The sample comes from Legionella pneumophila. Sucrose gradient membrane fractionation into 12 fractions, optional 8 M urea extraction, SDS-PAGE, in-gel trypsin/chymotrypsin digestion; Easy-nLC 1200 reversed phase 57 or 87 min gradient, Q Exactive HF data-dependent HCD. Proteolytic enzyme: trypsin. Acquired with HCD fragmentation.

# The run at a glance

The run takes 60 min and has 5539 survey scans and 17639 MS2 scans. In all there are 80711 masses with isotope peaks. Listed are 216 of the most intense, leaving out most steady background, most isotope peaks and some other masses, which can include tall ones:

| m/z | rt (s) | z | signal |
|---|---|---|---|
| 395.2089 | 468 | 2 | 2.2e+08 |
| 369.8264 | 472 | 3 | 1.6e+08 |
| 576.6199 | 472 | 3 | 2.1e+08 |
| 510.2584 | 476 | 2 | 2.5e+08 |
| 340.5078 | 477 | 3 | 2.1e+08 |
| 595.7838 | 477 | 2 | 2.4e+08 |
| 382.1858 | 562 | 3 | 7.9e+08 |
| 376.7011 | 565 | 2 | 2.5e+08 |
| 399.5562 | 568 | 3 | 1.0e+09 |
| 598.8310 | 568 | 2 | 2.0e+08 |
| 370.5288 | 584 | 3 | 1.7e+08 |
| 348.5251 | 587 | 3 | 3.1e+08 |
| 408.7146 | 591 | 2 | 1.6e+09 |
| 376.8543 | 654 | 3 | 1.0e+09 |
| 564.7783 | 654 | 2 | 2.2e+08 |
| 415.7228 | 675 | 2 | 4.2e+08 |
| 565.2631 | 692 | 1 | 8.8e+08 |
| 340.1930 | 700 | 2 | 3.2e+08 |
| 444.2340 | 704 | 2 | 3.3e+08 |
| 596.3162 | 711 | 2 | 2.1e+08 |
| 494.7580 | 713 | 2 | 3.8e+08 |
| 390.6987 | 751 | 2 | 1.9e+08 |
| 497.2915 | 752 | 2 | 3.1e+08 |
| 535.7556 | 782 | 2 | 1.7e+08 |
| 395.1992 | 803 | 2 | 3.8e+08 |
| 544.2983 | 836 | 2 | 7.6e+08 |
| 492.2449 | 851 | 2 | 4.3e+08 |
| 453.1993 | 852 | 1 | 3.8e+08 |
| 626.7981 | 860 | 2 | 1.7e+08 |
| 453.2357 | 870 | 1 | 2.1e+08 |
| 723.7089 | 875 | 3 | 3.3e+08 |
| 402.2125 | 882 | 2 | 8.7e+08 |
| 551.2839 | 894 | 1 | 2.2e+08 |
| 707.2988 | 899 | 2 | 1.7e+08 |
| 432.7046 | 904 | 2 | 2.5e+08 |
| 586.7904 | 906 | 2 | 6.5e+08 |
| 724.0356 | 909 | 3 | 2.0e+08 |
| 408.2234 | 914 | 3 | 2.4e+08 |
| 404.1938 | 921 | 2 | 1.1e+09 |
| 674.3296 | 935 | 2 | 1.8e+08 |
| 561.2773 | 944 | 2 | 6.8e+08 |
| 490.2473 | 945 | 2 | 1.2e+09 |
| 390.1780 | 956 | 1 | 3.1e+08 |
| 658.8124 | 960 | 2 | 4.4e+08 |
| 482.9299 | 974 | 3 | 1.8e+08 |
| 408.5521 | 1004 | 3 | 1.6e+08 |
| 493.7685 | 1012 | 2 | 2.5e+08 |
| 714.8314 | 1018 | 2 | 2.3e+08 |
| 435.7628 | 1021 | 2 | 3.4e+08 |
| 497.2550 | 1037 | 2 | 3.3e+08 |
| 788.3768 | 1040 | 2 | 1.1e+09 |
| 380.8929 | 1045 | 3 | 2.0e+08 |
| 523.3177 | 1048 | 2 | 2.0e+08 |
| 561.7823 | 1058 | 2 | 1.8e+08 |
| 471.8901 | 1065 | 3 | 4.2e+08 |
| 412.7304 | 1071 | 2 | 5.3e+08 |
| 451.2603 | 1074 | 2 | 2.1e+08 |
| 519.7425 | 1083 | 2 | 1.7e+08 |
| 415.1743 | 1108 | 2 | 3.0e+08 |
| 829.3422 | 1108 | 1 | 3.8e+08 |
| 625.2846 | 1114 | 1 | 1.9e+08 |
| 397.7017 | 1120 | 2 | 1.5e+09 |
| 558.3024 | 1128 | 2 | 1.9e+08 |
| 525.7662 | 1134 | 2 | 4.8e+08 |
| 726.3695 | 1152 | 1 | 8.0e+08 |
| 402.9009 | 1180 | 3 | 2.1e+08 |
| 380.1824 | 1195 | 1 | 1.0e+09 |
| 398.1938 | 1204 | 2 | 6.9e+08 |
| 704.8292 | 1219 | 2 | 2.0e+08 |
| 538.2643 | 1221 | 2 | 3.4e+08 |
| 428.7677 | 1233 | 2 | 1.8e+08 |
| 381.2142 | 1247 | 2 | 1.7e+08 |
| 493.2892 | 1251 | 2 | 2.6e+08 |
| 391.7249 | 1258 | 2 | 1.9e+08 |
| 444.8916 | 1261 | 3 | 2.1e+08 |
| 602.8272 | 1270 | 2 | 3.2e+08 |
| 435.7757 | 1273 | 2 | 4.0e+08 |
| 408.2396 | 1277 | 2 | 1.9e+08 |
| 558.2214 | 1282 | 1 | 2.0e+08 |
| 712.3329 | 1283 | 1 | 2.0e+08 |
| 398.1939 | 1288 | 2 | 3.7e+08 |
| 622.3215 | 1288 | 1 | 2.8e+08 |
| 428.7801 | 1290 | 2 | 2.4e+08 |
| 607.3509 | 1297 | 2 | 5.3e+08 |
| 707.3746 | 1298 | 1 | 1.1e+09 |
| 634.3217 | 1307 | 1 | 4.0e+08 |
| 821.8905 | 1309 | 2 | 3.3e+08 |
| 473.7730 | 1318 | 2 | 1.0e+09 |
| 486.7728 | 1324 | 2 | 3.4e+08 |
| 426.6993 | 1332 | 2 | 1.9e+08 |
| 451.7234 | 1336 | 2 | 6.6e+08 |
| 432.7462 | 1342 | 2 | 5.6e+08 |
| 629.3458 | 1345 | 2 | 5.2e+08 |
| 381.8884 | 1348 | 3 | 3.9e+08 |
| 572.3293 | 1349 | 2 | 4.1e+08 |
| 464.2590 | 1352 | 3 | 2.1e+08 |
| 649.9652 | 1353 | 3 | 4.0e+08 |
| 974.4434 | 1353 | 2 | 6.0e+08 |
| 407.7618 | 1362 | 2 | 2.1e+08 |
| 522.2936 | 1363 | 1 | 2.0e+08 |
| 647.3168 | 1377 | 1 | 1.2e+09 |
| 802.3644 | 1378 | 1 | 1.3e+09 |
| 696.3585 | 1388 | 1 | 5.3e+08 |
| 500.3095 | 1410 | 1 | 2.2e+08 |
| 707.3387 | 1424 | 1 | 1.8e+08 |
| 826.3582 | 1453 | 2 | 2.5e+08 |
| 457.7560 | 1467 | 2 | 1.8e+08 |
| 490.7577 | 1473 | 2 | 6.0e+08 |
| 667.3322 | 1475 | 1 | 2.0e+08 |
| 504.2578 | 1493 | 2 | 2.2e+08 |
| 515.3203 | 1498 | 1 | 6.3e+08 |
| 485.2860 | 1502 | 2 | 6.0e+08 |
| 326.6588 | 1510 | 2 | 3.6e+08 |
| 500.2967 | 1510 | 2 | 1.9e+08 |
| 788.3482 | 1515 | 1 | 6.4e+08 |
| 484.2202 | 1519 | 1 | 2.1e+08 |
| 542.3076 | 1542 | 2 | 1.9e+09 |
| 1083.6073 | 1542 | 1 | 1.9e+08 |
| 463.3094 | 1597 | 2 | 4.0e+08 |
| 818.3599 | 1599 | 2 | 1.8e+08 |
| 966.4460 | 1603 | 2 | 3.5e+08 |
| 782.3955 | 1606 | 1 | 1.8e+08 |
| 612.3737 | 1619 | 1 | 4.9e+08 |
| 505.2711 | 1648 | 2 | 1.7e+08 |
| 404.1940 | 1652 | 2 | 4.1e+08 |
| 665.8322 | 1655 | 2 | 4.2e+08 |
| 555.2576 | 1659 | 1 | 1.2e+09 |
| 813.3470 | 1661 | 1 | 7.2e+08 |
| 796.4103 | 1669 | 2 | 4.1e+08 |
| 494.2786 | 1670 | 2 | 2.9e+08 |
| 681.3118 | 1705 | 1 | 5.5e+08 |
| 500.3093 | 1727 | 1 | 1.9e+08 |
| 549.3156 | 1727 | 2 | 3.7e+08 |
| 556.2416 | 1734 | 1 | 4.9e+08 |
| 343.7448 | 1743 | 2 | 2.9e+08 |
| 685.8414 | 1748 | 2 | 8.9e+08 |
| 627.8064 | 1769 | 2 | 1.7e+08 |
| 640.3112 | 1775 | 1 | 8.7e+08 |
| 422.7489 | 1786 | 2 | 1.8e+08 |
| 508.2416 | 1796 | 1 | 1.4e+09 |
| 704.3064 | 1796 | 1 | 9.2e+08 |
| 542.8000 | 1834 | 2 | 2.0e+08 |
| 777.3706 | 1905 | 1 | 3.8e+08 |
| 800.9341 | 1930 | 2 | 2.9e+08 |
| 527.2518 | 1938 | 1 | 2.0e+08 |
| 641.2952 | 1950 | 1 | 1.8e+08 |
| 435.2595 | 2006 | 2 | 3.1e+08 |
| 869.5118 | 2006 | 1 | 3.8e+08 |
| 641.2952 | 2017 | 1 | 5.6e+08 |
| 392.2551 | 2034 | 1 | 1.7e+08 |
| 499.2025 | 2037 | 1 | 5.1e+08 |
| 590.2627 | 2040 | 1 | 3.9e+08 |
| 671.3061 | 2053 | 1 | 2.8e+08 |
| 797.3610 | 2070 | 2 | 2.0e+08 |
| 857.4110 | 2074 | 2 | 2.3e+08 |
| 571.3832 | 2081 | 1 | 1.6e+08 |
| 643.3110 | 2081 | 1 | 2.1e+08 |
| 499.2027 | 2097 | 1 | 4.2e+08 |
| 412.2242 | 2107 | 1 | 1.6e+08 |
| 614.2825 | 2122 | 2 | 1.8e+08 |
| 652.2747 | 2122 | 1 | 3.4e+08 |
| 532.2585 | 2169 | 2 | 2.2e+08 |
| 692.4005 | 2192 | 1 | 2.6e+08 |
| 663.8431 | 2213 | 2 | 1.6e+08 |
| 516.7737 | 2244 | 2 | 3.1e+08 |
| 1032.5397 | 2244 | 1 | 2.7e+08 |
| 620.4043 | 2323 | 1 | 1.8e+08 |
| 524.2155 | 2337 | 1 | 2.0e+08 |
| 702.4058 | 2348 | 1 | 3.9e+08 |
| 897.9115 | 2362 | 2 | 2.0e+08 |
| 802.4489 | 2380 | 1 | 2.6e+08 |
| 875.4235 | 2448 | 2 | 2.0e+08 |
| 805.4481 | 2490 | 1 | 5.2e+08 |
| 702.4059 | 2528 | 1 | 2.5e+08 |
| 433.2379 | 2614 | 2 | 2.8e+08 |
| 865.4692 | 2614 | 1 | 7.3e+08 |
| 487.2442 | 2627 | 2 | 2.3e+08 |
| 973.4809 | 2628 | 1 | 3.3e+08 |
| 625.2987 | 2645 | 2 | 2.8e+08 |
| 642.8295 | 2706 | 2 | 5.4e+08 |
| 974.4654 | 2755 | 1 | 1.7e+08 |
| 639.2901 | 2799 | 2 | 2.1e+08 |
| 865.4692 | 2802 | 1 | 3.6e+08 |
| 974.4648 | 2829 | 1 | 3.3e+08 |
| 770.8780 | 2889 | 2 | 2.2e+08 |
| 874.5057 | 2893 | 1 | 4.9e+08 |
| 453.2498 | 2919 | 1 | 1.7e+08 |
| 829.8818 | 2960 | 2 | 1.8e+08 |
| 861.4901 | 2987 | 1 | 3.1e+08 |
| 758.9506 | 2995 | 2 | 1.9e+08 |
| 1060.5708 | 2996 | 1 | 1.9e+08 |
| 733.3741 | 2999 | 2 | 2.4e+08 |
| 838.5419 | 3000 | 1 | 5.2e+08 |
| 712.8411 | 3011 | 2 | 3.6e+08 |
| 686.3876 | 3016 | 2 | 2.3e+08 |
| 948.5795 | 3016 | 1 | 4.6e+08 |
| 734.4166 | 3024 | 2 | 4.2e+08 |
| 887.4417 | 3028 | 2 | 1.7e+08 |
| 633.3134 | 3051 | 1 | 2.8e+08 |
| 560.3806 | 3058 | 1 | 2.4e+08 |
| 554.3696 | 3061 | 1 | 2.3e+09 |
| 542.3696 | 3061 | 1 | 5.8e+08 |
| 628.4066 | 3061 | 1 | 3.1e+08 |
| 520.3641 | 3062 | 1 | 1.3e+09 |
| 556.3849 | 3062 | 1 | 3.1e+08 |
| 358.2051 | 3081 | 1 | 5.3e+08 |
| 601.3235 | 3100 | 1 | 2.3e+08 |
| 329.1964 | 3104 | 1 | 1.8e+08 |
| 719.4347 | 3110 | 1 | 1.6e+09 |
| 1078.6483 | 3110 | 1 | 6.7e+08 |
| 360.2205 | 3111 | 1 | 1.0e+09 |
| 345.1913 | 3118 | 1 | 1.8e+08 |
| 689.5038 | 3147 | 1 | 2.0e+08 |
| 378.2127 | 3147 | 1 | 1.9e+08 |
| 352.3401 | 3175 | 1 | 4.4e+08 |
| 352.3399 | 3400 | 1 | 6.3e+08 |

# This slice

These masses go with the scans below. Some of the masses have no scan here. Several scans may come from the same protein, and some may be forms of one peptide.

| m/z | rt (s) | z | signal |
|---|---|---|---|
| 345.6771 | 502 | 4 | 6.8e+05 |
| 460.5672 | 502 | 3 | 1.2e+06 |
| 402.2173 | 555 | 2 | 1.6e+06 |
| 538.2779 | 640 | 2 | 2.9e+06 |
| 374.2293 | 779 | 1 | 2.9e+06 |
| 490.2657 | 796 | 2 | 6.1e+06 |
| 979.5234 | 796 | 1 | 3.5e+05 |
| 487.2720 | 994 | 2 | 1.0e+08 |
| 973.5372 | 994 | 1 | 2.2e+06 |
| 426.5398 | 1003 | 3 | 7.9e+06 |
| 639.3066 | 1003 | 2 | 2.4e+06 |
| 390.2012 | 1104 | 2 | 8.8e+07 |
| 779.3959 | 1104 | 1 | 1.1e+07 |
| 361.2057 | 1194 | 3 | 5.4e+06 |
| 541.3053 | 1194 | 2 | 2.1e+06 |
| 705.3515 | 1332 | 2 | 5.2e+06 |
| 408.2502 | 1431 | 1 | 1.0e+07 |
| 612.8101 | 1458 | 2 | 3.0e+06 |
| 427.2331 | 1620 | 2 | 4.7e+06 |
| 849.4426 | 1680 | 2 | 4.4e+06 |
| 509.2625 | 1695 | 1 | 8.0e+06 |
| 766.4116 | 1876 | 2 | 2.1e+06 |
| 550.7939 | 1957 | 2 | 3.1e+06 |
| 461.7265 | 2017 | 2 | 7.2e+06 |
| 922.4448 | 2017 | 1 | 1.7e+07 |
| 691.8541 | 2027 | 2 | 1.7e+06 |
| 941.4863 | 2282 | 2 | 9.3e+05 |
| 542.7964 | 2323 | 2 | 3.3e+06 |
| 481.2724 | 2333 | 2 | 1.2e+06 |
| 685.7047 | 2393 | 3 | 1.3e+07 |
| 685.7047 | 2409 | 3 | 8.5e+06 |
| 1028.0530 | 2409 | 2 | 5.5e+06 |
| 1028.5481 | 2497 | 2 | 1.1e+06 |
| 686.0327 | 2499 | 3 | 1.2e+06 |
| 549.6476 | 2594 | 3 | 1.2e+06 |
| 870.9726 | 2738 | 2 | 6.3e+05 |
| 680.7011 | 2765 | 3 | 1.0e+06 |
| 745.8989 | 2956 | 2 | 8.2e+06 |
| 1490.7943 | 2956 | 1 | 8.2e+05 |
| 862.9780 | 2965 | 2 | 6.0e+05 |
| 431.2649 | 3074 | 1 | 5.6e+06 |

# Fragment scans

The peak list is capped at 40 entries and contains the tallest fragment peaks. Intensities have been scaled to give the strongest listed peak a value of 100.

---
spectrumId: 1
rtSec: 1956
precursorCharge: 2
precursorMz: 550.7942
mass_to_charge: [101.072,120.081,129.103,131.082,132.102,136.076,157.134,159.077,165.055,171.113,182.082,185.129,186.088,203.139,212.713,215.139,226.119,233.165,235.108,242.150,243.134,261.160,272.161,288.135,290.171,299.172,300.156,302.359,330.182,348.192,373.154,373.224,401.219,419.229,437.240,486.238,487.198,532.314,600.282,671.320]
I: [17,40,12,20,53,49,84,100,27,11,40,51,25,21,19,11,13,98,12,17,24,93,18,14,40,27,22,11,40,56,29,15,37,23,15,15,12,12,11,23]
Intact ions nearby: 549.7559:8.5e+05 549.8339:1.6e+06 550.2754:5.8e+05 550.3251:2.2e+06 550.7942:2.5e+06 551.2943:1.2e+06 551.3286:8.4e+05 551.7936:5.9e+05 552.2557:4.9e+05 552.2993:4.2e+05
Annotated peaks: 132.102 y1 +L, 185.129 b2 +AI, 299.172 b3 +N, 671.320 b6 +PQM[Oxidation], 242.150 y2-H2O, 243.134 y2-NH3, 300.156 y3-NH3, 157.134 a2, 373.154 int(PQM[Oxidation]), 486.238 int(PQM[Oxidation]I), 487.198 int(NPQM[Oxidation]), 101.072 imm. Q
Best match: AINPQM[Oxidation]IGQL 0.75
Source protein: Outer membrane beta-barrel protein (JBK99_11505, A0A2S8CER9), if the peptide is right

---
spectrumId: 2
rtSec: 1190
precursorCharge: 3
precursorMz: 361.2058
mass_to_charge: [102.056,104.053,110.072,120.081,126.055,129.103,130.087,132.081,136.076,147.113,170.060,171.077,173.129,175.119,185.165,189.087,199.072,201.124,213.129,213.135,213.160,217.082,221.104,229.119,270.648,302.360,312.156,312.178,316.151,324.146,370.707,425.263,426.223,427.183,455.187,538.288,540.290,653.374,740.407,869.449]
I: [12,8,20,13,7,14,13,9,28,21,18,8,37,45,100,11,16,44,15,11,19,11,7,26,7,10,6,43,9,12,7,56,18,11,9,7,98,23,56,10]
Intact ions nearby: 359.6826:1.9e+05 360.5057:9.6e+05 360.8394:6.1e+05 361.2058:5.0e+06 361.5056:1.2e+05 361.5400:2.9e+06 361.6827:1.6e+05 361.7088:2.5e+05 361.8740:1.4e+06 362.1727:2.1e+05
Annotated peaks: 175.119 y1 +R, 312.178 y2 +H, 425.263 y3 +L, 213.135 y3++, 540.290 y4 +D, 270.648 y4++, 653.374 y5 +I, 740.407 y6 +S, 370.707 y6++, 869.449 y7 +E, 213.160 b2 +LV, 426.223 y7-H2O++, 185.165 a2, 173.129 int(SI-CO), 189.087 int(ES-CO), 199.072 int(ES-H2O), 201.124 int(SI), 217.082 int(ES), 229.119 int(VE), 316.151 int(VES), 102.056 imm. E, 110.072 imm. H
Best match: LVESIDLHR 0.99
Source protein: Magnesium transport protein CorA (corA, A0A2S6EUC0)

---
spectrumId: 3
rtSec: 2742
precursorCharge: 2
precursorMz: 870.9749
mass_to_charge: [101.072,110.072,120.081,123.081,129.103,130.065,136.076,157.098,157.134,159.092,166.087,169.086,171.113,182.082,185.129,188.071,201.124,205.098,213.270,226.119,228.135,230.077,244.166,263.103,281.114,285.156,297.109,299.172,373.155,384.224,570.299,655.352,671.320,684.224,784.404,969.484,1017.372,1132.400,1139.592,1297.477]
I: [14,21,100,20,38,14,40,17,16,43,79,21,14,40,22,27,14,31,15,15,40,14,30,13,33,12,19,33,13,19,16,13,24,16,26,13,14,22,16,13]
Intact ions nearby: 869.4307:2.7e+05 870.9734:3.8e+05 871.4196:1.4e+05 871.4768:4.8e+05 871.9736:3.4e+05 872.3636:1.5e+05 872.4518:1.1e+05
Annotated peaks: 185.129 b2 +AI, 299.172 b3 +N, 671.320 b6 +PQM[Oxidation], 784.404 b7 +I, 969.484 b9 +GQ, 1139.592 b11 +LG, 157.134 a2, 101.072 imm. Q
Best match: AINPQM[Oxidation]IGQLGLGVAGVS 0.80
Source protein: Outer membrane beta-barrel protein (JBK99_11505, A0A2S8CER9), if the peptide is right

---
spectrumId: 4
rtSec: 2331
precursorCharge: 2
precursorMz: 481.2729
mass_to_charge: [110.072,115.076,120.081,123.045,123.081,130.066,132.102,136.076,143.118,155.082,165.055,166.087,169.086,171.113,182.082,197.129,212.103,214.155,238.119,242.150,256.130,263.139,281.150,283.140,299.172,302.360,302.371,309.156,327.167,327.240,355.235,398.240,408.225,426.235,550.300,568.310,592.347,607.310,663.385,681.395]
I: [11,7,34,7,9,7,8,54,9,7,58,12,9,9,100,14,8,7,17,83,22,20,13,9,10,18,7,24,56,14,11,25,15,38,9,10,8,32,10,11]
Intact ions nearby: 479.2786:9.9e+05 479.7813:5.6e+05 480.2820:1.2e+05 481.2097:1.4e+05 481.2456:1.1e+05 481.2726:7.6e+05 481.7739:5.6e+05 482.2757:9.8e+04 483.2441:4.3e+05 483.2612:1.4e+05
Annotated peaks: 182.082 y1 +Y, 281.150 y2 +V, 607.310 y6, 242.150 b3 +AGL, 355.235 b4 +L, 681.395 b8, 263.139 y2-H2O, 592.347 b7-H2O, 663.385 b8-H2O, 214.155 a3, 327.240 a4, 238.119 int(PGT-H2O), 256.130 int(PGT), 327.167 int(PGTA), 426.235 int(PGTAV), 136.076 imm. Y
Best match: AGLLPGTAVY 0.80
Source protein: Magnesium transport protein CorA (corA, A0A2S6EUC0), if the peptide is right

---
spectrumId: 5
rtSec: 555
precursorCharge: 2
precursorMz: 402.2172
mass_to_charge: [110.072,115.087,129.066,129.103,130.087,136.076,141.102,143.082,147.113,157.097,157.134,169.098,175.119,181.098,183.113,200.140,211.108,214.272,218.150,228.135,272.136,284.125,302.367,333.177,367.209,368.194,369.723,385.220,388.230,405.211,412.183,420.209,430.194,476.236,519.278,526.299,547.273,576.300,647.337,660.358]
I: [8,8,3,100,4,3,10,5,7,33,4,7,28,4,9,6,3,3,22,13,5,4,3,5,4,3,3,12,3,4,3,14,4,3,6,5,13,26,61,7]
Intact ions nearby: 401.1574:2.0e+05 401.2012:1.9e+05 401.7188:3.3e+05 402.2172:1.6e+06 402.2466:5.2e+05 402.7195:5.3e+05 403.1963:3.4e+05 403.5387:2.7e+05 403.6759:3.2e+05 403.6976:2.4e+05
Annotated peaks: 147.113 y1 +K, 218.150 y2 +A, 333.177 y3 +D, 420.209 y4 +S, 519.278 y5 +V, 576.300 y6 +G, 647.337 y7 +A, 157.097 b2 +GV, 228.135 b3 +A, 130.087 y1-NH3, 129.103 a2, 200.140 a3, 129.066 int(AG)
Best match: GVAGVSDAK 0.99
Source protein: Outer membrane beta-barrel protein (JBK99_11505, A0A2S8CER9)

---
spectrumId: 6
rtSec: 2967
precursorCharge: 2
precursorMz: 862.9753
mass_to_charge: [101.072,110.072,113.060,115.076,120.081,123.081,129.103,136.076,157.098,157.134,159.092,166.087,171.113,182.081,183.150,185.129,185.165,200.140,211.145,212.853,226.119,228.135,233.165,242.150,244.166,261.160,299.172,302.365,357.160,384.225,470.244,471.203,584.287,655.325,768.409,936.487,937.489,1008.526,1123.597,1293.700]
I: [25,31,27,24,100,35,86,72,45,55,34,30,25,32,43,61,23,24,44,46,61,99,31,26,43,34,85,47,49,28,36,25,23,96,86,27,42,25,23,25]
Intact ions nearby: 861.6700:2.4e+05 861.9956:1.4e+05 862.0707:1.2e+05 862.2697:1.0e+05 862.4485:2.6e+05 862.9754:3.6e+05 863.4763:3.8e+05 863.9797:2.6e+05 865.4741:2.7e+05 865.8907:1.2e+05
Annotated peaks: 185.129 b2 +AI, 299.172 b3 +N, 655.325 b6 +PQM, 768.409 b7 +I, 1123.597 b11, 1293.700 b13 +LG, 157.134 a2, 228.135 int(GLG), 357.160 int(PQM), 470.244 int(PQMI), 471.203 int(NPQM), 101.072 imm. Q
Best match: AINPQMIGQLGLGVAGVS 0.75
Source protein: Outer membrane beta-barrel protein (JBK99_11505, A0A2S8CER9), if the peptide is right

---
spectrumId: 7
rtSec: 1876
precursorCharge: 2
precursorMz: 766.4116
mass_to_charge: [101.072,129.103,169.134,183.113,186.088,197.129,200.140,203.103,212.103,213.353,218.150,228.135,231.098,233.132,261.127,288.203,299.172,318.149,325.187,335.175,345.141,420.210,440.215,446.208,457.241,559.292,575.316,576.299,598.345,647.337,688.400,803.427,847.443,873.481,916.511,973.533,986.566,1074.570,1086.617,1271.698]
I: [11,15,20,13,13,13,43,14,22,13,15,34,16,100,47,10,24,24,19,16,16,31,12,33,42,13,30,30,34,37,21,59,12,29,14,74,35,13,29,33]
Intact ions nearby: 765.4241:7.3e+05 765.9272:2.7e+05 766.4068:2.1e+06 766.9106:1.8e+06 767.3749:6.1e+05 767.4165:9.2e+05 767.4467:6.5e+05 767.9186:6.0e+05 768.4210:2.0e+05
Relative to scan 5, the neutral mass is about 728.39 Da heavier. Recurring here: scan 5's y2, y4, y6 and y7.
Annotated peaks: 218.150 y2 +AK, 420.210 y4 +SD, 576.299 y6 +GV, 647.337 y7 +A, 803.427 y9 +GV, 916.511 y10 +L, 973.533 y11 +G, 1086.617 y12 +L, 1271.698 y14 +GQ, 261.127 b2 +M[Oxidation]I, 318.149 b3 +G, 446.208 b4 +Q, 559.292 b5 +L, 129.103 y1-H2O, 200.140 y2-H2O, 197.129 b2-CH4SO, 233.132 a2, 186.088 int(GQ), 228.135 int(GLG), 299.172 int(IGQ), 101.072 imm. Q
Best match: M[Oxidation]IGQLGLGVAGVSDAK 0.99
Source protein: Outer membrane beta-barrel protein (JBK99_11505, A0A2S8CER9)

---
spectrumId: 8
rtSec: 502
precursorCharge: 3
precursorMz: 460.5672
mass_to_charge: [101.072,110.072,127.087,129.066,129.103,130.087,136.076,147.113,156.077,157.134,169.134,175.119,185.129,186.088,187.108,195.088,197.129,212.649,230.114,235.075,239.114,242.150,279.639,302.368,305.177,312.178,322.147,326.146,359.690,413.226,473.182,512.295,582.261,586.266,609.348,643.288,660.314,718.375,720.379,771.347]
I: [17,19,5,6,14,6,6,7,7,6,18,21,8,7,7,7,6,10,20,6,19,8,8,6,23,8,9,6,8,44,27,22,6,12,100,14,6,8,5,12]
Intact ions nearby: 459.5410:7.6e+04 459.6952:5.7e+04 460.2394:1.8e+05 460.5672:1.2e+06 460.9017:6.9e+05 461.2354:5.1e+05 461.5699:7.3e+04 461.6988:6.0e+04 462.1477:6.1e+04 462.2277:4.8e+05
Annotated peaks: 175.119 y1 +R, 312.178 y2 +H, 413.226 y3 +T, 512.295 y4 +V, 609.348 y5 +P, 305.177 y5++, 239.114 b2 +TH, 326.146 b3 +S, 473.182 b4 +M[Oxidation], 586.266 b5 +L, 643.288 b6 +G, 322.147 b6++, 771.347 b7 +Q, 720.379 y6-NH3, 169.134 int(PV-CO), 186.088 int(GQ), 197.129 int(PV), 235.075 int(SM[Oxidation]), 101.072 imm. Q, 110.072 imm. H
Best match: THSM[Oxidation]LGQPVTHR 0.99
Source protein: Lpg2912 family Dot/Icm T4SS effector (JBJ86_03715, A0AAN5PHT4)

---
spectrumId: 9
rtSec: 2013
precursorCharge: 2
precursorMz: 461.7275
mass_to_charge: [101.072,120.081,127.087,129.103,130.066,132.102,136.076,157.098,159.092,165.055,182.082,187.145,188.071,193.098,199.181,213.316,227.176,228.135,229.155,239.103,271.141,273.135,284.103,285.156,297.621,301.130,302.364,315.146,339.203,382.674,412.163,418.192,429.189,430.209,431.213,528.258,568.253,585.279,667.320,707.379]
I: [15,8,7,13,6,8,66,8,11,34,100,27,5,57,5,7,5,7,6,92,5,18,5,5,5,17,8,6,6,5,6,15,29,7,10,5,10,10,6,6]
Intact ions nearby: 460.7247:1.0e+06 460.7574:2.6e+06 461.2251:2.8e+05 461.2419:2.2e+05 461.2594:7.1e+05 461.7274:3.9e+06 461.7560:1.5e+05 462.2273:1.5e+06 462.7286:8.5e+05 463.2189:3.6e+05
Annotated peaks: 182.082 y1 +Y, 239.103 y2 +G, 301.130 b2 +NW, 429.189 b3 +Q, 528.258 b4 +V, 585.279 b5 +G, 284.103 b2-NH3, 412.163 b3-NH3, 568.253 b5-NH3, 667.320 b6-NH3, 273.135 a2, 129.103 int(VG-CO), 157.098 int(VG), 228.135 int(QV), 285.156 int(QVG), 315.146 int(WQ), 101.072 imm. Q, 136.076 imm. Y, 159.092 imm. W
Best match: NWQVGVGY 0.99
Source protein: Outer membrane beta-barrel protein (JBK99_11505, A0A2S8CER9)

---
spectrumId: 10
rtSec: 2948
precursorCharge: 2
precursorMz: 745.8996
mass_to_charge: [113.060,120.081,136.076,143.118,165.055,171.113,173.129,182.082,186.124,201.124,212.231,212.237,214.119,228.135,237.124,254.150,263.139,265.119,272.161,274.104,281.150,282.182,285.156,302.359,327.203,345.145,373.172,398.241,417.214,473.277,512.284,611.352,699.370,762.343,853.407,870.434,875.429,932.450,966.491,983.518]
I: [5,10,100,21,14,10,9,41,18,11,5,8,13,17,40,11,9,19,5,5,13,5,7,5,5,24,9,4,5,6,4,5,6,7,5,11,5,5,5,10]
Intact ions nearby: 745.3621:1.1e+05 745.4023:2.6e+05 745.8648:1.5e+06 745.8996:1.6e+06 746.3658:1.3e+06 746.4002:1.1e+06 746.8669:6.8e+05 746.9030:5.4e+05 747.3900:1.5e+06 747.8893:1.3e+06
Annotated peaks: 182.082 y1 +Y, 281.150 y2 +V, 201.124 b2 +VT, 373.172 b4 +GD, 699.370 b7 +VNL, 870.434 b9 +NG, 983.518 b10 +L, 263.139 y2-H2O, 853.407 b9-NH3, 966.491 b10-NH3, 173.129 a2, 143.118 int(GL-CO), 171.113 int(GL), 186.124 int(VN-CO), 214.119 int(VN), 228.135 int(NL), 274.104 int(TGD), 285.156 int(LNG), 327.203 int(VNL), 398.241 int(LNGL), 136.076 imm. Y
Best match: VTGDVNLNGLLNVY 0.99
Source protein: Outer membrane beta-barrel protein (JBK99_11505, A0A2S8CER9)

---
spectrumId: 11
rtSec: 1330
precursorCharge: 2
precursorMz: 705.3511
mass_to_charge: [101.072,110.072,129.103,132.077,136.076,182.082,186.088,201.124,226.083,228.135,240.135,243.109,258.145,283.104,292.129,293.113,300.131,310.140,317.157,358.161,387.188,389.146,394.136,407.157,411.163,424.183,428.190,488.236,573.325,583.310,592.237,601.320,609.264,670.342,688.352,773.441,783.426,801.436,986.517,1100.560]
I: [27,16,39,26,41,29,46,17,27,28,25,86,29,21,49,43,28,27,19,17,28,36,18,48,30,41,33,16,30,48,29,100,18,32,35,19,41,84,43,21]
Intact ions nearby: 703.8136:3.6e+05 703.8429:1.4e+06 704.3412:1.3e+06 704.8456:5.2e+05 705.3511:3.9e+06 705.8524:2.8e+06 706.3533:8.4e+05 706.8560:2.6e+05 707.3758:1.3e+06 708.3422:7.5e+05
Annotated peaks: 182.082 y1 +Y, 310.140 y2 +Q, 424.183 y3 +N, 609.264 y5 +GQ, 258.145 b2 +KE, 387.188 b3 +E, 488.236 b4 +T, 601.320 b5 +I, 688.352 b6 +S, 801.436 b7 +I, 986.517 b9 +GQ, 1100.560 b10 +N, 292.129 y2-H2O, 293.113 y2-NH3, 407.157 y3-NH3, 592.237 y5-NH3, 240.135 b2-H2O, 583.310 b5-H2O, 670.342 b6-H2O, 783.426 b7-H2O, 573.325 a5, 773.441 a7, 186.088 int(GQ), 201.124 int(IS), 243.109 int(QN), 300.131 int(GQN), 428.190 int(GQNQ), 101.072 imm. Q, 136.076 imm. Y
Best match: KEETISIGQNQY 0.99
Source protein: Lpg2912 family Dot/Icm T4SS effector (JBJ86_03715, A0AAN5PHT4)

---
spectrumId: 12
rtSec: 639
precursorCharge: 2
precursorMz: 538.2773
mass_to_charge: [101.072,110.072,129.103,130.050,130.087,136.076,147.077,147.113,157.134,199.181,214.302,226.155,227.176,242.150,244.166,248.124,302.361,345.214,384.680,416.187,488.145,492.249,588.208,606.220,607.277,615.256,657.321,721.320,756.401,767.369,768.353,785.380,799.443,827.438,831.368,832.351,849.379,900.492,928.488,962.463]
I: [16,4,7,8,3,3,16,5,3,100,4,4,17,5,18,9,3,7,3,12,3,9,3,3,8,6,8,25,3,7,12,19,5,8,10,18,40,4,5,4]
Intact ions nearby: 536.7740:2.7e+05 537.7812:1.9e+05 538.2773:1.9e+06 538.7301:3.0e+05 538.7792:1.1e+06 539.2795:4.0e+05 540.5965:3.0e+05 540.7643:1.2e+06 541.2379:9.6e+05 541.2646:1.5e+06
Annotated peaks: 147.113 y1 +K, 244.166 y2 +P, 345.214 y3 +T, 492.249 y4 +M[Oxidation], 607.277 y5 +D, 721.320 y6 +N, 849.379 y7 +Q, 962.463 y8 +I, 227.176 b2 +LI, 129.103 y1-H2O, 130.087 y1-NH3, 226.155 y2-H2O, 657.321 y6-CH4SO, 785.380 y7-CH4SO, 831.368 y7-H2O, 832.351 y7-NH3, 416.187 y7-H2O++, 199.181 a2, 242.150 int(IQ), 101.072 imm. Q
Best match: LIQNDM[Oxidation]TPK 0.99
Source protein: Lpg2912 family Dot/Icm T4SS effector (JBJ86_03715, A0AAN5PHT4)

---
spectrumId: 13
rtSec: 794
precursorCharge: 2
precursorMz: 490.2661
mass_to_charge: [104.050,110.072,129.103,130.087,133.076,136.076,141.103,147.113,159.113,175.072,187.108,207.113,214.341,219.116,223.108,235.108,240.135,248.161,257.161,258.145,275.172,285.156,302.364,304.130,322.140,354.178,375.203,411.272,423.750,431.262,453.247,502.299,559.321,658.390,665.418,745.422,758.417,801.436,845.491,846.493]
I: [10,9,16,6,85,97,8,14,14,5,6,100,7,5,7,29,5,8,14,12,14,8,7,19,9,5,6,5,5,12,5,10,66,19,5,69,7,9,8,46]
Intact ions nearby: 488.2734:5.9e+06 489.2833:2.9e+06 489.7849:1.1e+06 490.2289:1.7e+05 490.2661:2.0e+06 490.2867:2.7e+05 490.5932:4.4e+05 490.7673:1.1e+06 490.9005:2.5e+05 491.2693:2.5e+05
Annotated peaks: 147.113 y1 +K, 275.172 y2 +Q, 431.262 y4 +GV, 502.299 y5 +A, 559.321 y6 +G, 658.390 y7 +V, 745.422 y8 +S, 235.108 b2 +AY, 322.140 b3 +S, 129.103 y1-H2O, 130.087 y1-NH3, 257.161 y2-H2O, 258.145 y2-NH3, 304.130 b3-H2O, 207.113 a2, 159.113 int(SV-CO), 187.108 int(SV), 285.156 int(GVQ), 136.076 imm. Y
Best match: AYSVGAGVQK 0.99
Source protein: Outer membrane beta-barrel protein (JBK99_11505, A0A2S8CER9)

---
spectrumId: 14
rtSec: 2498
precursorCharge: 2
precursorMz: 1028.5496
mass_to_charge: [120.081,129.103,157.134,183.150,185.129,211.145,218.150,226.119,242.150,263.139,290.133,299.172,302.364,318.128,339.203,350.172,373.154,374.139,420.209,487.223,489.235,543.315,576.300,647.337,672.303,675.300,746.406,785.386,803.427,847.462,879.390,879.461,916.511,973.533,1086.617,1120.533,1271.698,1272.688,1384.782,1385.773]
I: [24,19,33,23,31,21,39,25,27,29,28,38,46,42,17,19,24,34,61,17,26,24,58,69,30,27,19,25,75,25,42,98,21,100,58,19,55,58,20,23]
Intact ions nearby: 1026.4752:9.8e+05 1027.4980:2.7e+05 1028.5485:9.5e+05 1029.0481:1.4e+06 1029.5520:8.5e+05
Relative to scan 7, this peptide measures about 524.28 Da heavier. The peaks in common include scan 7's y4, y6, y7, y9, y10, y11, y12 and y14. Shifted by that mass: scan 7's b2 to 785.386 (b7 here).
Annotated peaks: 218.150 y2 +AK, 420.209 y4 +SD, 576.300 y6 +GV, 647.337 y7 +A, 746.406 y8 +V, 803.427 y9 +G, 916.511 y10 +L, 973.533 y11 +G, 1086.617 y12 +L, 1271.698 y14 +GQ, 1384.782 y15 +I, 879.461 y18++ +PQ[Deamidated]M[Oxidation], 185.129 b2 +AI, 299.172 b3 +N, 672.303 b6 +PQ[Deamidated]M[Oxidation], 785.386 b7 +I, 129.103 y1-H2O, 847.462 y18-CH4SO++, 157.134 a2, 242.150 int(QL), 374.139 int(PQ[Deamidated]M[Oxidation]), 487.223 int(PQ[Deamidated]M[Oxidation]I)
Best match: AINPQ[Deamidated]M[Oxidation]IGQLGLGVAGVSDAK 0.90
Source protein: Outer membrane beta-barrel protein (JBK99_11505, A0A2S8CER9)

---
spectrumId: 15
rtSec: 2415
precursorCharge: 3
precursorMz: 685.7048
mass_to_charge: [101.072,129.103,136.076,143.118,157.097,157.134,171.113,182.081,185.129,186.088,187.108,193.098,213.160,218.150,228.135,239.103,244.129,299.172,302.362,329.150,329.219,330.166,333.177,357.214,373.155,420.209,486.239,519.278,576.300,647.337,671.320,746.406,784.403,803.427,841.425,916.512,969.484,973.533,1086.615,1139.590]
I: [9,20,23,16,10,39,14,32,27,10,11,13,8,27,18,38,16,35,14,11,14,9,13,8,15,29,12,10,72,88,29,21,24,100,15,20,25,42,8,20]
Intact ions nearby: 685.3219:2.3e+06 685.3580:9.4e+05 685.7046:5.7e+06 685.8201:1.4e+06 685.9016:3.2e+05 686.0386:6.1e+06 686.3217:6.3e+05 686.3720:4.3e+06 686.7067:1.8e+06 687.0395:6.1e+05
Against scan 14, this peptide measures about 0.99 Da lighter. Shared peaks include that scan's y4, y6, y7, y8, y9, y10, y11 and y12. Moved by the same mass: scan 14's b6 to 671.320, b7 to 784.403.
Annotated peaks: 218.150 y2 +AK, 333.177 y3 +D, 420.209 y4 +S, 519.278 y5 +V, 576.300 y6 +G, 647.337 y7 +A, 746.406 y8 +V, 803.427 y9 +G, 916.512 y10 +L, 973.533 y11 +G, 1086.615 y12 +L, 185.129 b2 +AI, 299.172 b3 +N, 671.320 b6 +PQM[Oxidation], 784.403 b7 +I, 841.425 b8 +G, 969.484 b9 +Q, 1139.590 b11 +LG, 129.103 y1-H2O, 157.134 a2, 143.118 int(IG-CO), 157.097 int(GV), 171.113 int(IG), 186.088 int(GQ), 187.108 int(VS), 228.135 int(IN), 244.129 int(GVS), 373.155 int(PQM[Oxidation]), 486.239 int(PQM[Oxidation]I), 101.072 imm. Q
Best match: AINPQM[Oxidation]IGQLGLGVAGVSDAK 0.99
Source protein: Outer membrane beta-barrel protein (JBK99_11505, A0A2S8CER9)

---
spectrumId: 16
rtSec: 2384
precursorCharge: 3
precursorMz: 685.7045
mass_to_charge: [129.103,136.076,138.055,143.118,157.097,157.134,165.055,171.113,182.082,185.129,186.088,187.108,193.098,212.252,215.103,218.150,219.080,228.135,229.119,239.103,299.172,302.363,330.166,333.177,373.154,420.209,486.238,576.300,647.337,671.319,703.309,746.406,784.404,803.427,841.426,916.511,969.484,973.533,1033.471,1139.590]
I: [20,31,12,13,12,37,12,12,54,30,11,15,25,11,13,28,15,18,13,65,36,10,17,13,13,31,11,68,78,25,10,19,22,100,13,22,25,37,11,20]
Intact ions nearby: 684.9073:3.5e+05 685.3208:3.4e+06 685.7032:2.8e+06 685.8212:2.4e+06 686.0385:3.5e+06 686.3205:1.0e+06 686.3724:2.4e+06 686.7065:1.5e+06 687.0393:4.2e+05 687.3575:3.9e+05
Same precursor as scan 15. Recurring here: that scan's y3, y4, y6, y7, y8, y9, y10 and y11.
Annotated peaks: 218.150 y2 +AK, 333.177 y3 +D, 420.209 y4 +S, 576.300 y6 +GV, 647.337 y7 +A, 746.406 y8 +V, 803.427 y9 +G, 916.511 y10 +L, 973.533 y11 +G, 185.129 b2 +AI, 299.172 b3 +N, 671.319 b6 +PQM[Oxidation], 784.404 b7 +I, 841.426 b8 +G, 969.484 b9 +Q, 1139.590 b11 +LG, 129.103 y1-H2O, 157.134 a2, 143.118 int(IG-CO), 157.097 int(GV), 171.113 int(IG), 186.088 int(GQ), 187.108 int(VS), 228.135 int(IN), 373.154 int(PQM[Oxidation]), 486.238 int(PQM[Oxidation]I)
Best match: AINPQM[Oxidation]IGQLGLGVAGVSDAK 0.99
Source protein: Outer membrane beta-barrel protein (JBK99_11505, A0A2S8CER9)

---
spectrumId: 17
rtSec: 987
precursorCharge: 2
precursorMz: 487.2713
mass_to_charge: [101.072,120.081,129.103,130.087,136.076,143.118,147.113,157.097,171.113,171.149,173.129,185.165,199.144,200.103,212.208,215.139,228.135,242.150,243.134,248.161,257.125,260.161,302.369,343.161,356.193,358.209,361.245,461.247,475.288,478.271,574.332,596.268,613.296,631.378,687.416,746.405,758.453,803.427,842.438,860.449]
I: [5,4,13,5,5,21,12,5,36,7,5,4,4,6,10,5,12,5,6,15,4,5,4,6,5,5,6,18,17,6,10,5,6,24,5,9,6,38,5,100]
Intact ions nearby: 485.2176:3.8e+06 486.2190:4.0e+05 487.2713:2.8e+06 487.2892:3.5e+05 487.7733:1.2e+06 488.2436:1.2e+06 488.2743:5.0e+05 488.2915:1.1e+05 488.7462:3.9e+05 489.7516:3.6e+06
Annotated peaks: 147.113 y1 +K, 248.161 y2 +T, 361.245 y3 +I, 475.288 y4 +N, 631.378 y6 +GV, 746.405 y7 +D, 803.427 y8 +G, 860.449 y9 +G, 171.113 b2 +LG, 228.135 b3 +G, 343.161 b4 +D, 613.296 b7 +GVN, 129.103 y1-H2O, 130.087 y1-NH3, 842.438 y9-H2O, 596.268 b7-NH3, 143.118 a2, 157.097 int(GV), 215.139 int(IT)
Best match: LGGDGVNITK 0.99
Source protein: Outer membrane beta-barrel protein (JBK99_11505, A0A2S8CER9)

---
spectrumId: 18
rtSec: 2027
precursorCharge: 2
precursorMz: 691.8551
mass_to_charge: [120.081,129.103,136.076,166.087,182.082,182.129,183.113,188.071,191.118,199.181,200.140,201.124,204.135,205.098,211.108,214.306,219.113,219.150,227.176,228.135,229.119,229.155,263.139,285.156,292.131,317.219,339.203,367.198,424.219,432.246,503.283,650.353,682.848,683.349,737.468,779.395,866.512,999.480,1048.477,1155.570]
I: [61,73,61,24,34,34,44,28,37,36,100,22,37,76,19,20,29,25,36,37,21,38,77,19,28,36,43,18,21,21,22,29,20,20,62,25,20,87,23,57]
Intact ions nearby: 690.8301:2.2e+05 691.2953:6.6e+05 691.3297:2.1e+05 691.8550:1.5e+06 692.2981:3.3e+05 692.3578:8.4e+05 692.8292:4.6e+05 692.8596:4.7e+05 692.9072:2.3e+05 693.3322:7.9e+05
Annotated peaks: 204.135 y2 +GK, 317.219 y3 +L, 432.246 y4 +D, 503.283 y5 +A, 650.353 y6 +F, 779.395 y7 +E, 999.480 y9 +GY, 1155.570 y11 +GV, 228.135 b2 +QV, 285.156 b3 +G, 129.103 y1-H2O, 211.108 b2-NH3, 367.198 b4-NH3, 424.219 b5-NH3, 1048.477 b10-H2O, 200.140 a2, 682.848 parent-H2O++, 191.118 int(FA-CO), 201.124 int(DL-CO), 219.113 int(FA), 229.119 int(DL), 120.081 imm. F, 136.076 imm. Y, 683.349 parent-H2O++ M+1
Best match: QVGVGYEFADLGK 0.99
Source protein: Outer membrane beta-barrel protein (JBK99_11505, A0A2S8CER9)

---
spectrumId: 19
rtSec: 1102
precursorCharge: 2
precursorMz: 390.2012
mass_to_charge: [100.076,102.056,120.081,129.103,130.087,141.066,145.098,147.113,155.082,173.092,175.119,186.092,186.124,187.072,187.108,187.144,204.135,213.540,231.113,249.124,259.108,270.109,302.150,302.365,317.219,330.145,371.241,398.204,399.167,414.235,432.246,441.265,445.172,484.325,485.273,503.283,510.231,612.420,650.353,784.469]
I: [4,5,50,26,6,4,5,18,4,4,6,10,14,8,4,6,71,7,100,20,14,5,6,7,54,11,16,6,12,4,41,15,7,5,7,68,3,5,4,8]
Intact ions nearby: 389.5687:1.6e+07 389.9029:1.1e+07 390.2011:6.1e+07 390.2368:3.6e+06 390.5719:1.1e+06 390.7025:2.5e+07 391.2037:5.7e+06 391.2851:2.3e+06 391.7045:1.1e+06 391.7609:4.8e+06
Against scan 18, the neutral mass is about 603.31 Da lighter. Recurring here: scan 18's y2, y3, y4, y5 and y6.
Annotated peaks: 147.113 y1 +K, 204.135 y2 +G, 317.219 y3 +L, 432.246 y4 +D, 503.283 y5 +A, 650.353 y6 +F, 129.103 y1-H2O, 130.087 y1-NH3, 186.124 y2-H2O, 187.108 y2-NH3, 414.235 y4-H2O, 485.273 y5-H2O, 259.108 b2-H2O, 330.145 b3-H2O, 445.172 b4-H2O, 102.056 a1, 249.124 a2, 187.072 int(AD), 120.081 imm. F
Best match: EFADLGK 0.99
Source protein: Outer membrane beta-barrel protein (JBK99_11505, A0A2S8CER9)

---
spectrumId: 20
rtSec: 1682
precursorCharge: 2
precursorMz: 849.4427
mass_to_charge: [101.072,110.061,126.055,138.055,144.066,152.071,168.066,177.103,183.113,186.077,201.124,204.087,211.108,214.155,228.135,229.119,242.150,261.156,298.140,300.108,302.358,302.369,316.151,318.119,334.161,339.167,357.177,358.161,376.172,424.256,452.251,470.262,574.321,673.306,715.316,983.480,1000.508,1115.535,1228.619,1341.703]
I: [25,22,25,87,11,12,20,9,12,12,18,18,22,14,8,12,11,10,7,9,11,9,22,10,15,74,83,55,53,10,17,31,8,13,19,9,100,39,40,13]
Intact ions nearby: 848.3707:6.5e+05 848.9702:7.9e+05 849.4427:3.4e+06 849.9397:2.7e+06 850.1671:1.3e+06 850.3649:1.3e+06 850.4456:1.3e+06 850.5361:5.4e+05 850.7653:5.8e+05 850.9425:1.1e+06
Annotated peaks: 261.156 y2 +NK, 574.321 y5 +AEL, 1000.508 y9, 1115.535 y10 +D, 1228.619 y11 +L, 1341.703 y12 +I, 229.119 b2 +EV, 357.177 b3 +Q, 470.262 b4 +I, 983.480 y9-NH3, 211.108 b2-H2O, 339.167 b3-H2O, 452.251 b4-H2O, 201.124 a2, 214.155 int(QI-CO), 228.135 int(VQ), 242.150 int(QI), 101.072 imm. Q
Best match: EVQILDPNNTAELNK 0.99
Source protein: Lpg2912 family Dot/Icm T4SS effector (JBJ86_03715, A0AAN5PHT4)

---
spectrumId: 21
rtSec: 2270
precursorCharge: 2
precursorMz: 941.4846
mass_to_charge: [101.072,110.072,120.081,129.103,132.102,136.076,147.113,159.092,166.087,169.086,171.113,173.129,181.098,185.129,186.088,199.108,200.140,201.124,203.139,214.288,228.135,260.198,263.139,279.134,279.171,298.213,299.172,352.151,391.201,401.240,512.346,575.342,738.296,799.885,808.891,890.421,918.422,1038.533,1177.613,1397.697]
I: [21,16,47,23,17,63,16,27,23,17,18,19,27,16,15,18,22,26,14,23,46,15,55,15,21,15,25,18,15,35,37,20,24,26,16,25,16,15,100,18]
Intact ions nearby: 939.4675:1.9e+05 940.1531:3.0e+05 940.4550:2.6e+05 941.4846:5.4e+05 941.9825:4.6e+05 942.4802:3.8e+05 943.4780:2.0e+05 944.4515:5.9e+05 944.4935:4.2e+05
Annotated peaks: nothing assigned
Best match: no peptide assigned

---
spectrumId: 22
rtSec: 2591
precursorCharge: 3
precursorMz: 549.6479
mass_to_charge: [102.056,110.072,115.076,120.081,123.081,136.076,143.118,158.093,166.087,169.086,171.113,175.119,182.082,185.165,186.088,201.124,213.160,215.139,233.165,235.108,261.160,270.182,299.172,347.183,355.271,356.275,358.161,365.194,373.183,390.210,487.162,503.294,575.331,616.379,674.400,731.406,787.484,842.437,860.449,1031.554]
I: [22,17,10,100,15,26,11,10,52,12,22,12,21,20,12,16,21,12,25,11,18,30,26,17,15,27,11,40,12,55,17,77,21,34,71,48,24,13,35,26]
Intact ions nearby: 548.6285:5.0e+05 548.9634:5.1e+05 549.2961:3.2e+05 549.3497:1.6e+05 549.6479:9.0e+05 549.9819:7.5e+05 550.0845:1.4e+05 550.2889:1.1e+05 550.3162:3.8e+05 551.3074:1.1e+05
Annotated peaks: 175.119 y1 +R, 390.210 y3 +NT, 503.294 y4 +L, 616.379 y5 +L, 731.406 y6 +D, 860.449 y7 +E, 365.194 b3 +NIH, 575.331 b5 +PL, 674.400 b6 +V, 787.484 b7 +I, 1031.554 b9 +ED, 158.093 y1-NH3, 373.183 y3-NH3, 842.437 y7-H2O, 347.183 b3-H2O, 185.165 int(LV-CO), 213.160 int(LV), 358.161 int(IED), 102.056 imm. E, 110.072 imm. H
Best match: NIHPLVIEDLLNTR 0.99
Source protein: Magnesium transport protein CorA (corA, A0A2S6EUC0)

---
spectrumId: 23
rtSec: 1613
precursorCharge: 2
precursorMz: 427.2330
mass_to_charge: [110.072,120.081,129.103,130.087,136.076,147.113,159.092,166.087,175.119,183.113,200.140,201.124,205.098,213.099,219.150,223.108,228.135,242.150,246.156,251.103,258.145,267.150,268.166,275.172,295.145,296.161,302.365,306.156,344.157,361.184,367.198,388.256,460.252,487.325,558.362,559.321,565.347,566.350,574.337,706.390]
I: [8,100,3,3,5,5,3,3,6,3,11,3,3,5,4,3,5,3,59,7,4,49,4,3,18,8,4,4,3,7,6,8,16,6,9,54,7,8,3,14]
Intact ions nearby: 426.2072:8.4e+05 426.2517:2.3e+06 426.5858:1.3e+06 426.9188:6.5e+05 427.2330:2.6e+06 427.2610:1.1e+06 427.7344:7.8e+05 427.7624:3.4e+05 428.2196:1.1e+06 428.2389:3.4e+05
Annotated peaks: 175.119 y1 +R, 246.156 y2 +A, 361.184 y3 +D, 460.252 y4 +V, 559.321 y5 +V, 706.390 y6 +F, 295.145 b2 +FF, 344.157 y3-NH3, 267.150 a2, 120.081 imm. F
Best match: FFVVDAR 0.99
Source protein: IcmT protein (icmT, Q6QFJ7)

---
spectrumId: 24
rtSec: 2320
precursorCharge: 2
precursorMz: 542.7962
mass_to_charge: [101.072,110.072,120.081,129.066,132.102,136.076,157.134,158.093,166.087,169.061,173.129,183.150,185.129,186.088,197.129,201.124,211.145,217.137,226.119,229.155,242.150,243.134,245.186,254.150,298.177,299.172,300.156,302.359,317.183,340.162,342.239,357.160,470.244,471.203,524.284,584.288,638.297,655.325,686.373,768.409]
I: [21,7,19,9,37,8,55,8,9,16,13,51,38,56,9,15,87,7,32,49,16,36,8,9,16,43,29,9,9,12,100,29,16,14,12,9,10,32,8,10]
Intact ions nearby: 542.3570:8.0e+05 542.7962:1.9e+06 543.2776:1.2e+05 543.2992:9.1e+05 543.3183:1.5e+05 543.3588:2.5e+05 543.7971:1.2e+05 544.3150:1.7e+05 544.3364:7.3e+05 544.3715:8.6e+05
Annotated peaks: 132.102 y1 +L, 317.183 y3 +GQ, 185.129 b2 +AI, 299.172 b3 +N, 524.284 b5 +PQ, 655.325 b6 +M, 768.409 b7 +I, 242.150 y2-H2O, 243.134 y2-NH3, 300.156 y3-NH3, 638.297 b6-NH3, 157.134 a2, 340.162 int(NPQ), 357.160 int(PQM), 470.244 int(PQMI), 471.203 int(NPQM), 101.072 imm. Q
Best match: AINPQMIGQL 0.99
Source protein: Outer membrane beta-barrel protein (JBK99_11505, A0A2S8CER9)

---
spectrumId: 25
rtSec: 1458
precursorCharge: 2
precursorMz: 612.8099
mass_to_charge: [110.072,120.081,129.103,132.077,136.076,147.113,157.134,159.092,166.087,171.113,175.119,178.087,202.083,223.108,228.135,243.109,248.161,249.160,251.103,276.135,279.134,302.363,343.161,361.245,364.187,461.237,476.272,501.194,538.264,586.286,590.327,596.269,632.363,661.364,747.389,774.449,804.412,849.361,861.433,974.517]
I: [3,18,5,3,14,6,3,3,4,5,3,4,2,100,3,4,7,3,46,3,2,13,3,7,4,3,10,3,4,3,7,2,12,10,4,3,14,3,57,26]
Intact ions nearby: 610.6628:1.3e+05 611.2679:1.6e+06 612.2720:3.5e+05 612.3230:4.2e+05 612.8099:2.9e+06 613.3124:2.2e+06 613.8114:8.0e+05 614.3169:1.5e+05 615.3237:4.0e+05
Against scan 17, the neutral mass is about 251.08 Da heavier. The peaks in common include scan 17's y1, y2 and y3.
Annotated peaks: 147.113 y1 +K, 248.161 y2 +T, 361.245 y3 +I, 476.272 y4 +N[Deamidated], 632.363 y6 +GV, 747.389 y7 +D, 804.412 y8 +G, 861.433 y9 +G, 974.517 y10 +L, 251.103 b2 +SY, 364.187 b3 +L, 129.103 y1-H2O, 223.108 a2, 171.113 int(LG), 228.135 int(LGG), 343.161 int(LGGD), 136.076 imm. Y
Best match: SYLGGDGVN[Deamidated]ITK 0.99
Source protein: Outer membrane beta-barrel protein (JBK99_11505, A0A2S8CER9)

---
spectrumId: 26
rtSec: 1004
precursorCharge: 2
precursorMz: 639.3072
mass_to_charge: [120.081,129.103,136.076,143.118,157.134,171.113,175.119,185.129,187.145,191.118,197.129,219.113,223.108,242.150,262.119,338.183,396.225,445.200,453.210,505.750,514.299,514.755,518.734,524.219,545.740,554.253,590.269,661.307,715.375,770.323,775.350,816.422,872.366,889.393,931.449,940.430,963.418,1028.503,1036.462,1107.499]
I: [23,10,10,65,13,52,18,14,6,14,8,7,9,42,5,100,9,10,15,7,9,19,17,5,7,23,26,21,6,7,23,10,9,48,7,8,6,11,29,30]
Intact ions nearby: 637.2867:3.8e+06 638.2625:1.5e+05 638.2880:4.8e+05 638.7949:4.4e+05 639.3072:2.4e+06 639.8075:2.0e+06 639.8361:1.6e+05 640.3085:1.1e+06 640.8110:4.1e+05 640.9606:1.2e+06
Annotated peaks: 175.119 y1 +R, 338.183 y2 +Y, 453.210 y3 +D, 590.269 y4 +H, 661.307 y5 +A, 775.350 y6 +N, 889.393 y7 +N, 445.200 y7++, 1036.462 y8 +F, 518.734 y8++, 1107.499 y9 +A, 554.253 y9++, 171.113 b2 +GI, 242.150 b3 +A, 940.430 b9, 872.366 y7-NH3, 545.740 y9-NH3++, 143.118 a2, 157.134 int(IA-CO), 185.129 int(IA), 191.118 int(AF-CO), 219.113 int(AF), 262.119 int(FN), 120.081 imm. F, 136.076 imm. Y
Best match: GIAFNNAHDYR 0.99
Source protein: Outer membrane beta-barrel protein (JBK99_11505, A0A2S8CER9)

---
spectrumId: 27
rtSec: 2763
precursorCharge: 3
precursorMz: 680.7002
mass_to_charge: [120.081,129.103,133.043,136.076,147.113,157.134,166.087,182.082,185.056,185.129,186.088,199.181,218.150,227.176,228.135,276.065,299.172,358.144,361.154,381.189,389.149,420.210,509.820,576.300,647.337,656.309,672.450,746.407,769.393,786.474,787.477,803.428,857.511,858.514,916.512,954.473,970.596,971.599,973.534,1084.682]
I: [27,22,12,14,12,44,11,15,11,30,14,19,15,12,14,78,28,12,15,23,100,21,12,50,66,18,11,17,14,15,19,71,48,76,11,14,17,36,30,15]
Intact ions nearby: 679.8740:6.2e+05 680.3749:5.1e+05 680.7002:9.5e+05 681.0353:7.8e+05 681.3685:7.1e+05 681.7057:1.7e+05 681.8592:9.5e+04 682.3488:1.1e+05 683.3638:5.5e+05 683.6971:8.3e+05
Compared with scan 14, the neutral mass is about 16.01 Da lighter. The peaks in common include that scan's y2, y4, y6, y7, y8, y9, y10 and y11. Shifted by that mass: scan 14's b6 to 656.309, b7 to 769.393.
Annotated peaks: 147.113 y1 +K, 218.150 y2 +A, 420.210 y4 +SD, 576.300 y6 +GV, 647.337 y7 +A, 746.407 y8 +V, 803.428 y9 +G, 916.512 y10 +L, 973.534 y11 +G, 185.129 b2 +AI, 299.172 b3 +N, 656.309 b6 +PQ[Deamidated]M, 769.393 b7 +I, 954.473 b9 +GQ, 129.103 y1-H2O, 157.134 a2, 186.088 int(GQ), 228.135 int(IN), 358.144 int(PQ[Deamidated]M)
Best match: AINPQ[Deamidated]MIGQLGLGVAGVSDAK 0.90
Source protein: Outer membrane beta-barrel protein (JBK99_11505, A0A2S8CER9)

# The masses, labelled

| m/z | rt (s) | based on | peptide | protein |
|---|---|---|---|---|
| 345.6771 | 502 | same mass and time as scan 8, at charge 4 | THSM[Oxidation]LGQPVTHR | Lpg2912 family Dot/Icm T4SS effector (A0AAN5PHT4) |
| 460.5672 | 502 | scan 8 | THSM[Oxidation]LGQPVTHR | Lpg2912 family Dot/Icm T4SS effector (A0AAN5PHT4) |
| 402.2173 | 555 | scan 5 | GVAGVSDAK | Outer membrane beta-barrel protein (A0A2S8CER9) |
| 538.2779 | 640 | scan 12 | LIQNDM[Oxidation]TPK | Lpg2912 family Dot/Icm T4SS effector (A0AAN5PHT4) |
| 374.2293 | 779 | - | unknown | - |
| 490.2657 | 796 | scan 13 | AYSVGAGVQK | Outer membrane beta-barrel protein (A0A2S8CER9) |
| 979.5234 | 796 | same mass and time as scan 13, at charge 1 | AYSVGAGVQK | Outer membrane beta-barrel protein (A0A2S8CER9) |
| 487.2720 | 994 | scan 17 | LGGDGVNITK | Outer membrane beta-barrel protein (A0A2S8CER9) |
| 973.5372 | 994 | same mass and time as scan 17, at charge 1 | LGGDGVNITK | Outer membrane beta-barrel protein (A0A2S8CER9) |
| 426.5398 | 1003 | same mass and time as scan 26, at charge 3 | GIAFNNAHDYR | Outer membrane beta-barrel protein (A0A2S8CER9) |
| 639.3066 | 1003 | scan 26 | GIAFNNAHDYR | Outer membrane beta-barrel protein (A0A2S8CER9) |
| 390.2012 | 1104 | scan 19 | EFADLGK | Outer membrane beta-barrel protein (A0A2S8CER9) |
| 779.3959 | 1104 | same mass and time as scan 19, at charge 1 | EFADLGK | Outer membrane beta-barrel protein (A0A2S8CER9) |
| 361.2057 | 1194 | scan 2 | LVESIDLHR | corA |
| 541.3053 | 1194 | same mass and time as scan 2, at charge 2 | LVESIDLHR | corA |
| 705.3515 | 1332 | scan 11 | KEETISIGQNQY | Lpg2912 family Dot/Icm T4SS effector (A0AAN5PHT4) |
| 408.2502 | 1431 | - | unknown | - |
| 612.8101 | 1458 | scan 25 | SYLGGDGVN[Deamidated]ITK | Outer membrane beta-barrel protein (A0A2S8CER9) |
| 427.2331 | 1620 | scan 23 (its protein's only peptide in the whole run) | FFVVDAR | icmT (rests on one peptide) |
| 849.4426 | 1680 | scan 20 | EVQILDPNNTAELNK | Lpg2912 family Dot/Icm T4SS effector (A0AAN5PHT4) |
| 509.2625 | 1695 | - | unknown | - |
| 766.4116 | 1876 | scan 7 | M[Oxidation]IGQLGLGVAGVSDAK | Outer membrane beta-barrel protein (A0A2S8CER9) |
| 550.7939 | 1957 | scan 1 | AINPQM[Oxidation]IGQL (uncertain) | Outer membrane beta-barrel protein (A0A2S8CER9), if the peptide is right |
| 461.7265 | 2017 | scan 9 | NWQVGVGY | Outer membrane beta-barrel protein (A0A2S8CER9) |
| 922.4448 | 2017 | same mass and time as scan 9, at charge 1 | NWQVGVGY | Outer membrane beta-barrel protein (A0A2S8CER9) |
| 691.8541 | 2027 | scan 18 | QVGVGYEFADLGK | Outer membrane beta-barrel protein (A0A2S8CER9) |
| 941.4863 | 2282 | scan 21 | unknown | - |
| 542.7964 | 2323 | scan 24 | AINPQMIGQL | Outer membrane beta-barrel protein (A0A2S8CER9) |
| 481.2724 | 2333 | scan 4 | AGLLPGTAVY (uncertain) | corA, if the peptide is right |
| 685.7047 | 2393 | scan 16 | AINPQM[Oxidation]IGQLGLGVAGVSDAK | Outer membrane beta-barrel protein (A0A2S8CER9) |
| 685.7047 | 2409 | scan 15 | AINPQM[Oxidation]IGQLGLGVAGVSDAK | Outer membrane beta-barrel protein (A0A2S8CER9) |
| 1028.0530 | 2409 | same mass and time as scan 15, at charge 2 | AINPQM[Oxidation]IGQLGLGVAGVSDAK | Outer membrane beta-barrel protein (A0A2S8CER9) |
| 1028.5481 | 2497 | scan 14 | AINPQ[Deamidated]M[Oxidation]IGQLGLGVAGVSDAK | Outer membrane beta-barrel protein (A0A2S8CER9) |
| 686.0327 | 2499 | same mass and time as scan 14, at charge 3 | AINPQ[Deamidated]M[Oxidation]IGQLGLGVAGVSDAK | Outer membrane beta-barrel protein (A0A2S8CER9) |
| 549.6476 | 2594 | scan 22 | NIHPLVIEDLLNTR | corA |
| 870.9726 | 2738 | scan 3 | AINPQM[Oxidation]IGQLGLGVAGVS (uncertain) | Outer membrane beta-barrel protein (A0A2S8CER9), if the peptide is right |
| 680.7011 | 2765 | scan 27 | AINPQ[Deamidated]MIGQLGLGVAGVSDAK | Outer membrane beta-barrel protein (A0A2S8CER9) |
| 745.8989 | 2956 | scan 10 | VTGDVNLNGLLNVY | Outer membrane beta-barrel protein (A0A2S8CER9) |
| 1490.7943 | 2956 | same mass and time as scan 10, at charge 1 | VTGDVNLNGLLNVY | Outer membrane beta-barrel protein (A0A2S8CER9) |
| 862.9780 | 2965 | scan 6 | AINPQMIGQLGLGVAGVS (uncertain) | Outer membrane beta-barrel protein (A0A2S8CER9), if the peptide is right |
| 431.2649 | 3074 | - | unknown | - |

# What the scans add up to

- Scans 2 and 22: 2 peptides of Magnesium transport protein CorA (corA, A0A2S6EUC0). These scans cover residues 84-97 and 264-272 of its 354 residues. Scan 4 may belong here too.
- Scans 5, 7, 9, 10, 13, 14, 15, 16, 17, 18, 19, 24, 25, 26 and 27: 12 peptides of Outer membrane beta-barrel protein (JBK99_11505, A0A2S8CER9). These scans cover residues 98-132, 166-176, 199-208 and 213-239 of its 260 residues. Scans 1, 3 and 6 may belong here too.
- Scans 8, 11, 12 and 20: 4 peptides of Lpg2912 family Dot/Icm T4SS effector (JBJ86_03715, A0AAN5PHT4). These scans cover residues 127-141, 274-285, 356-367 and 464-472 of its 495 residues.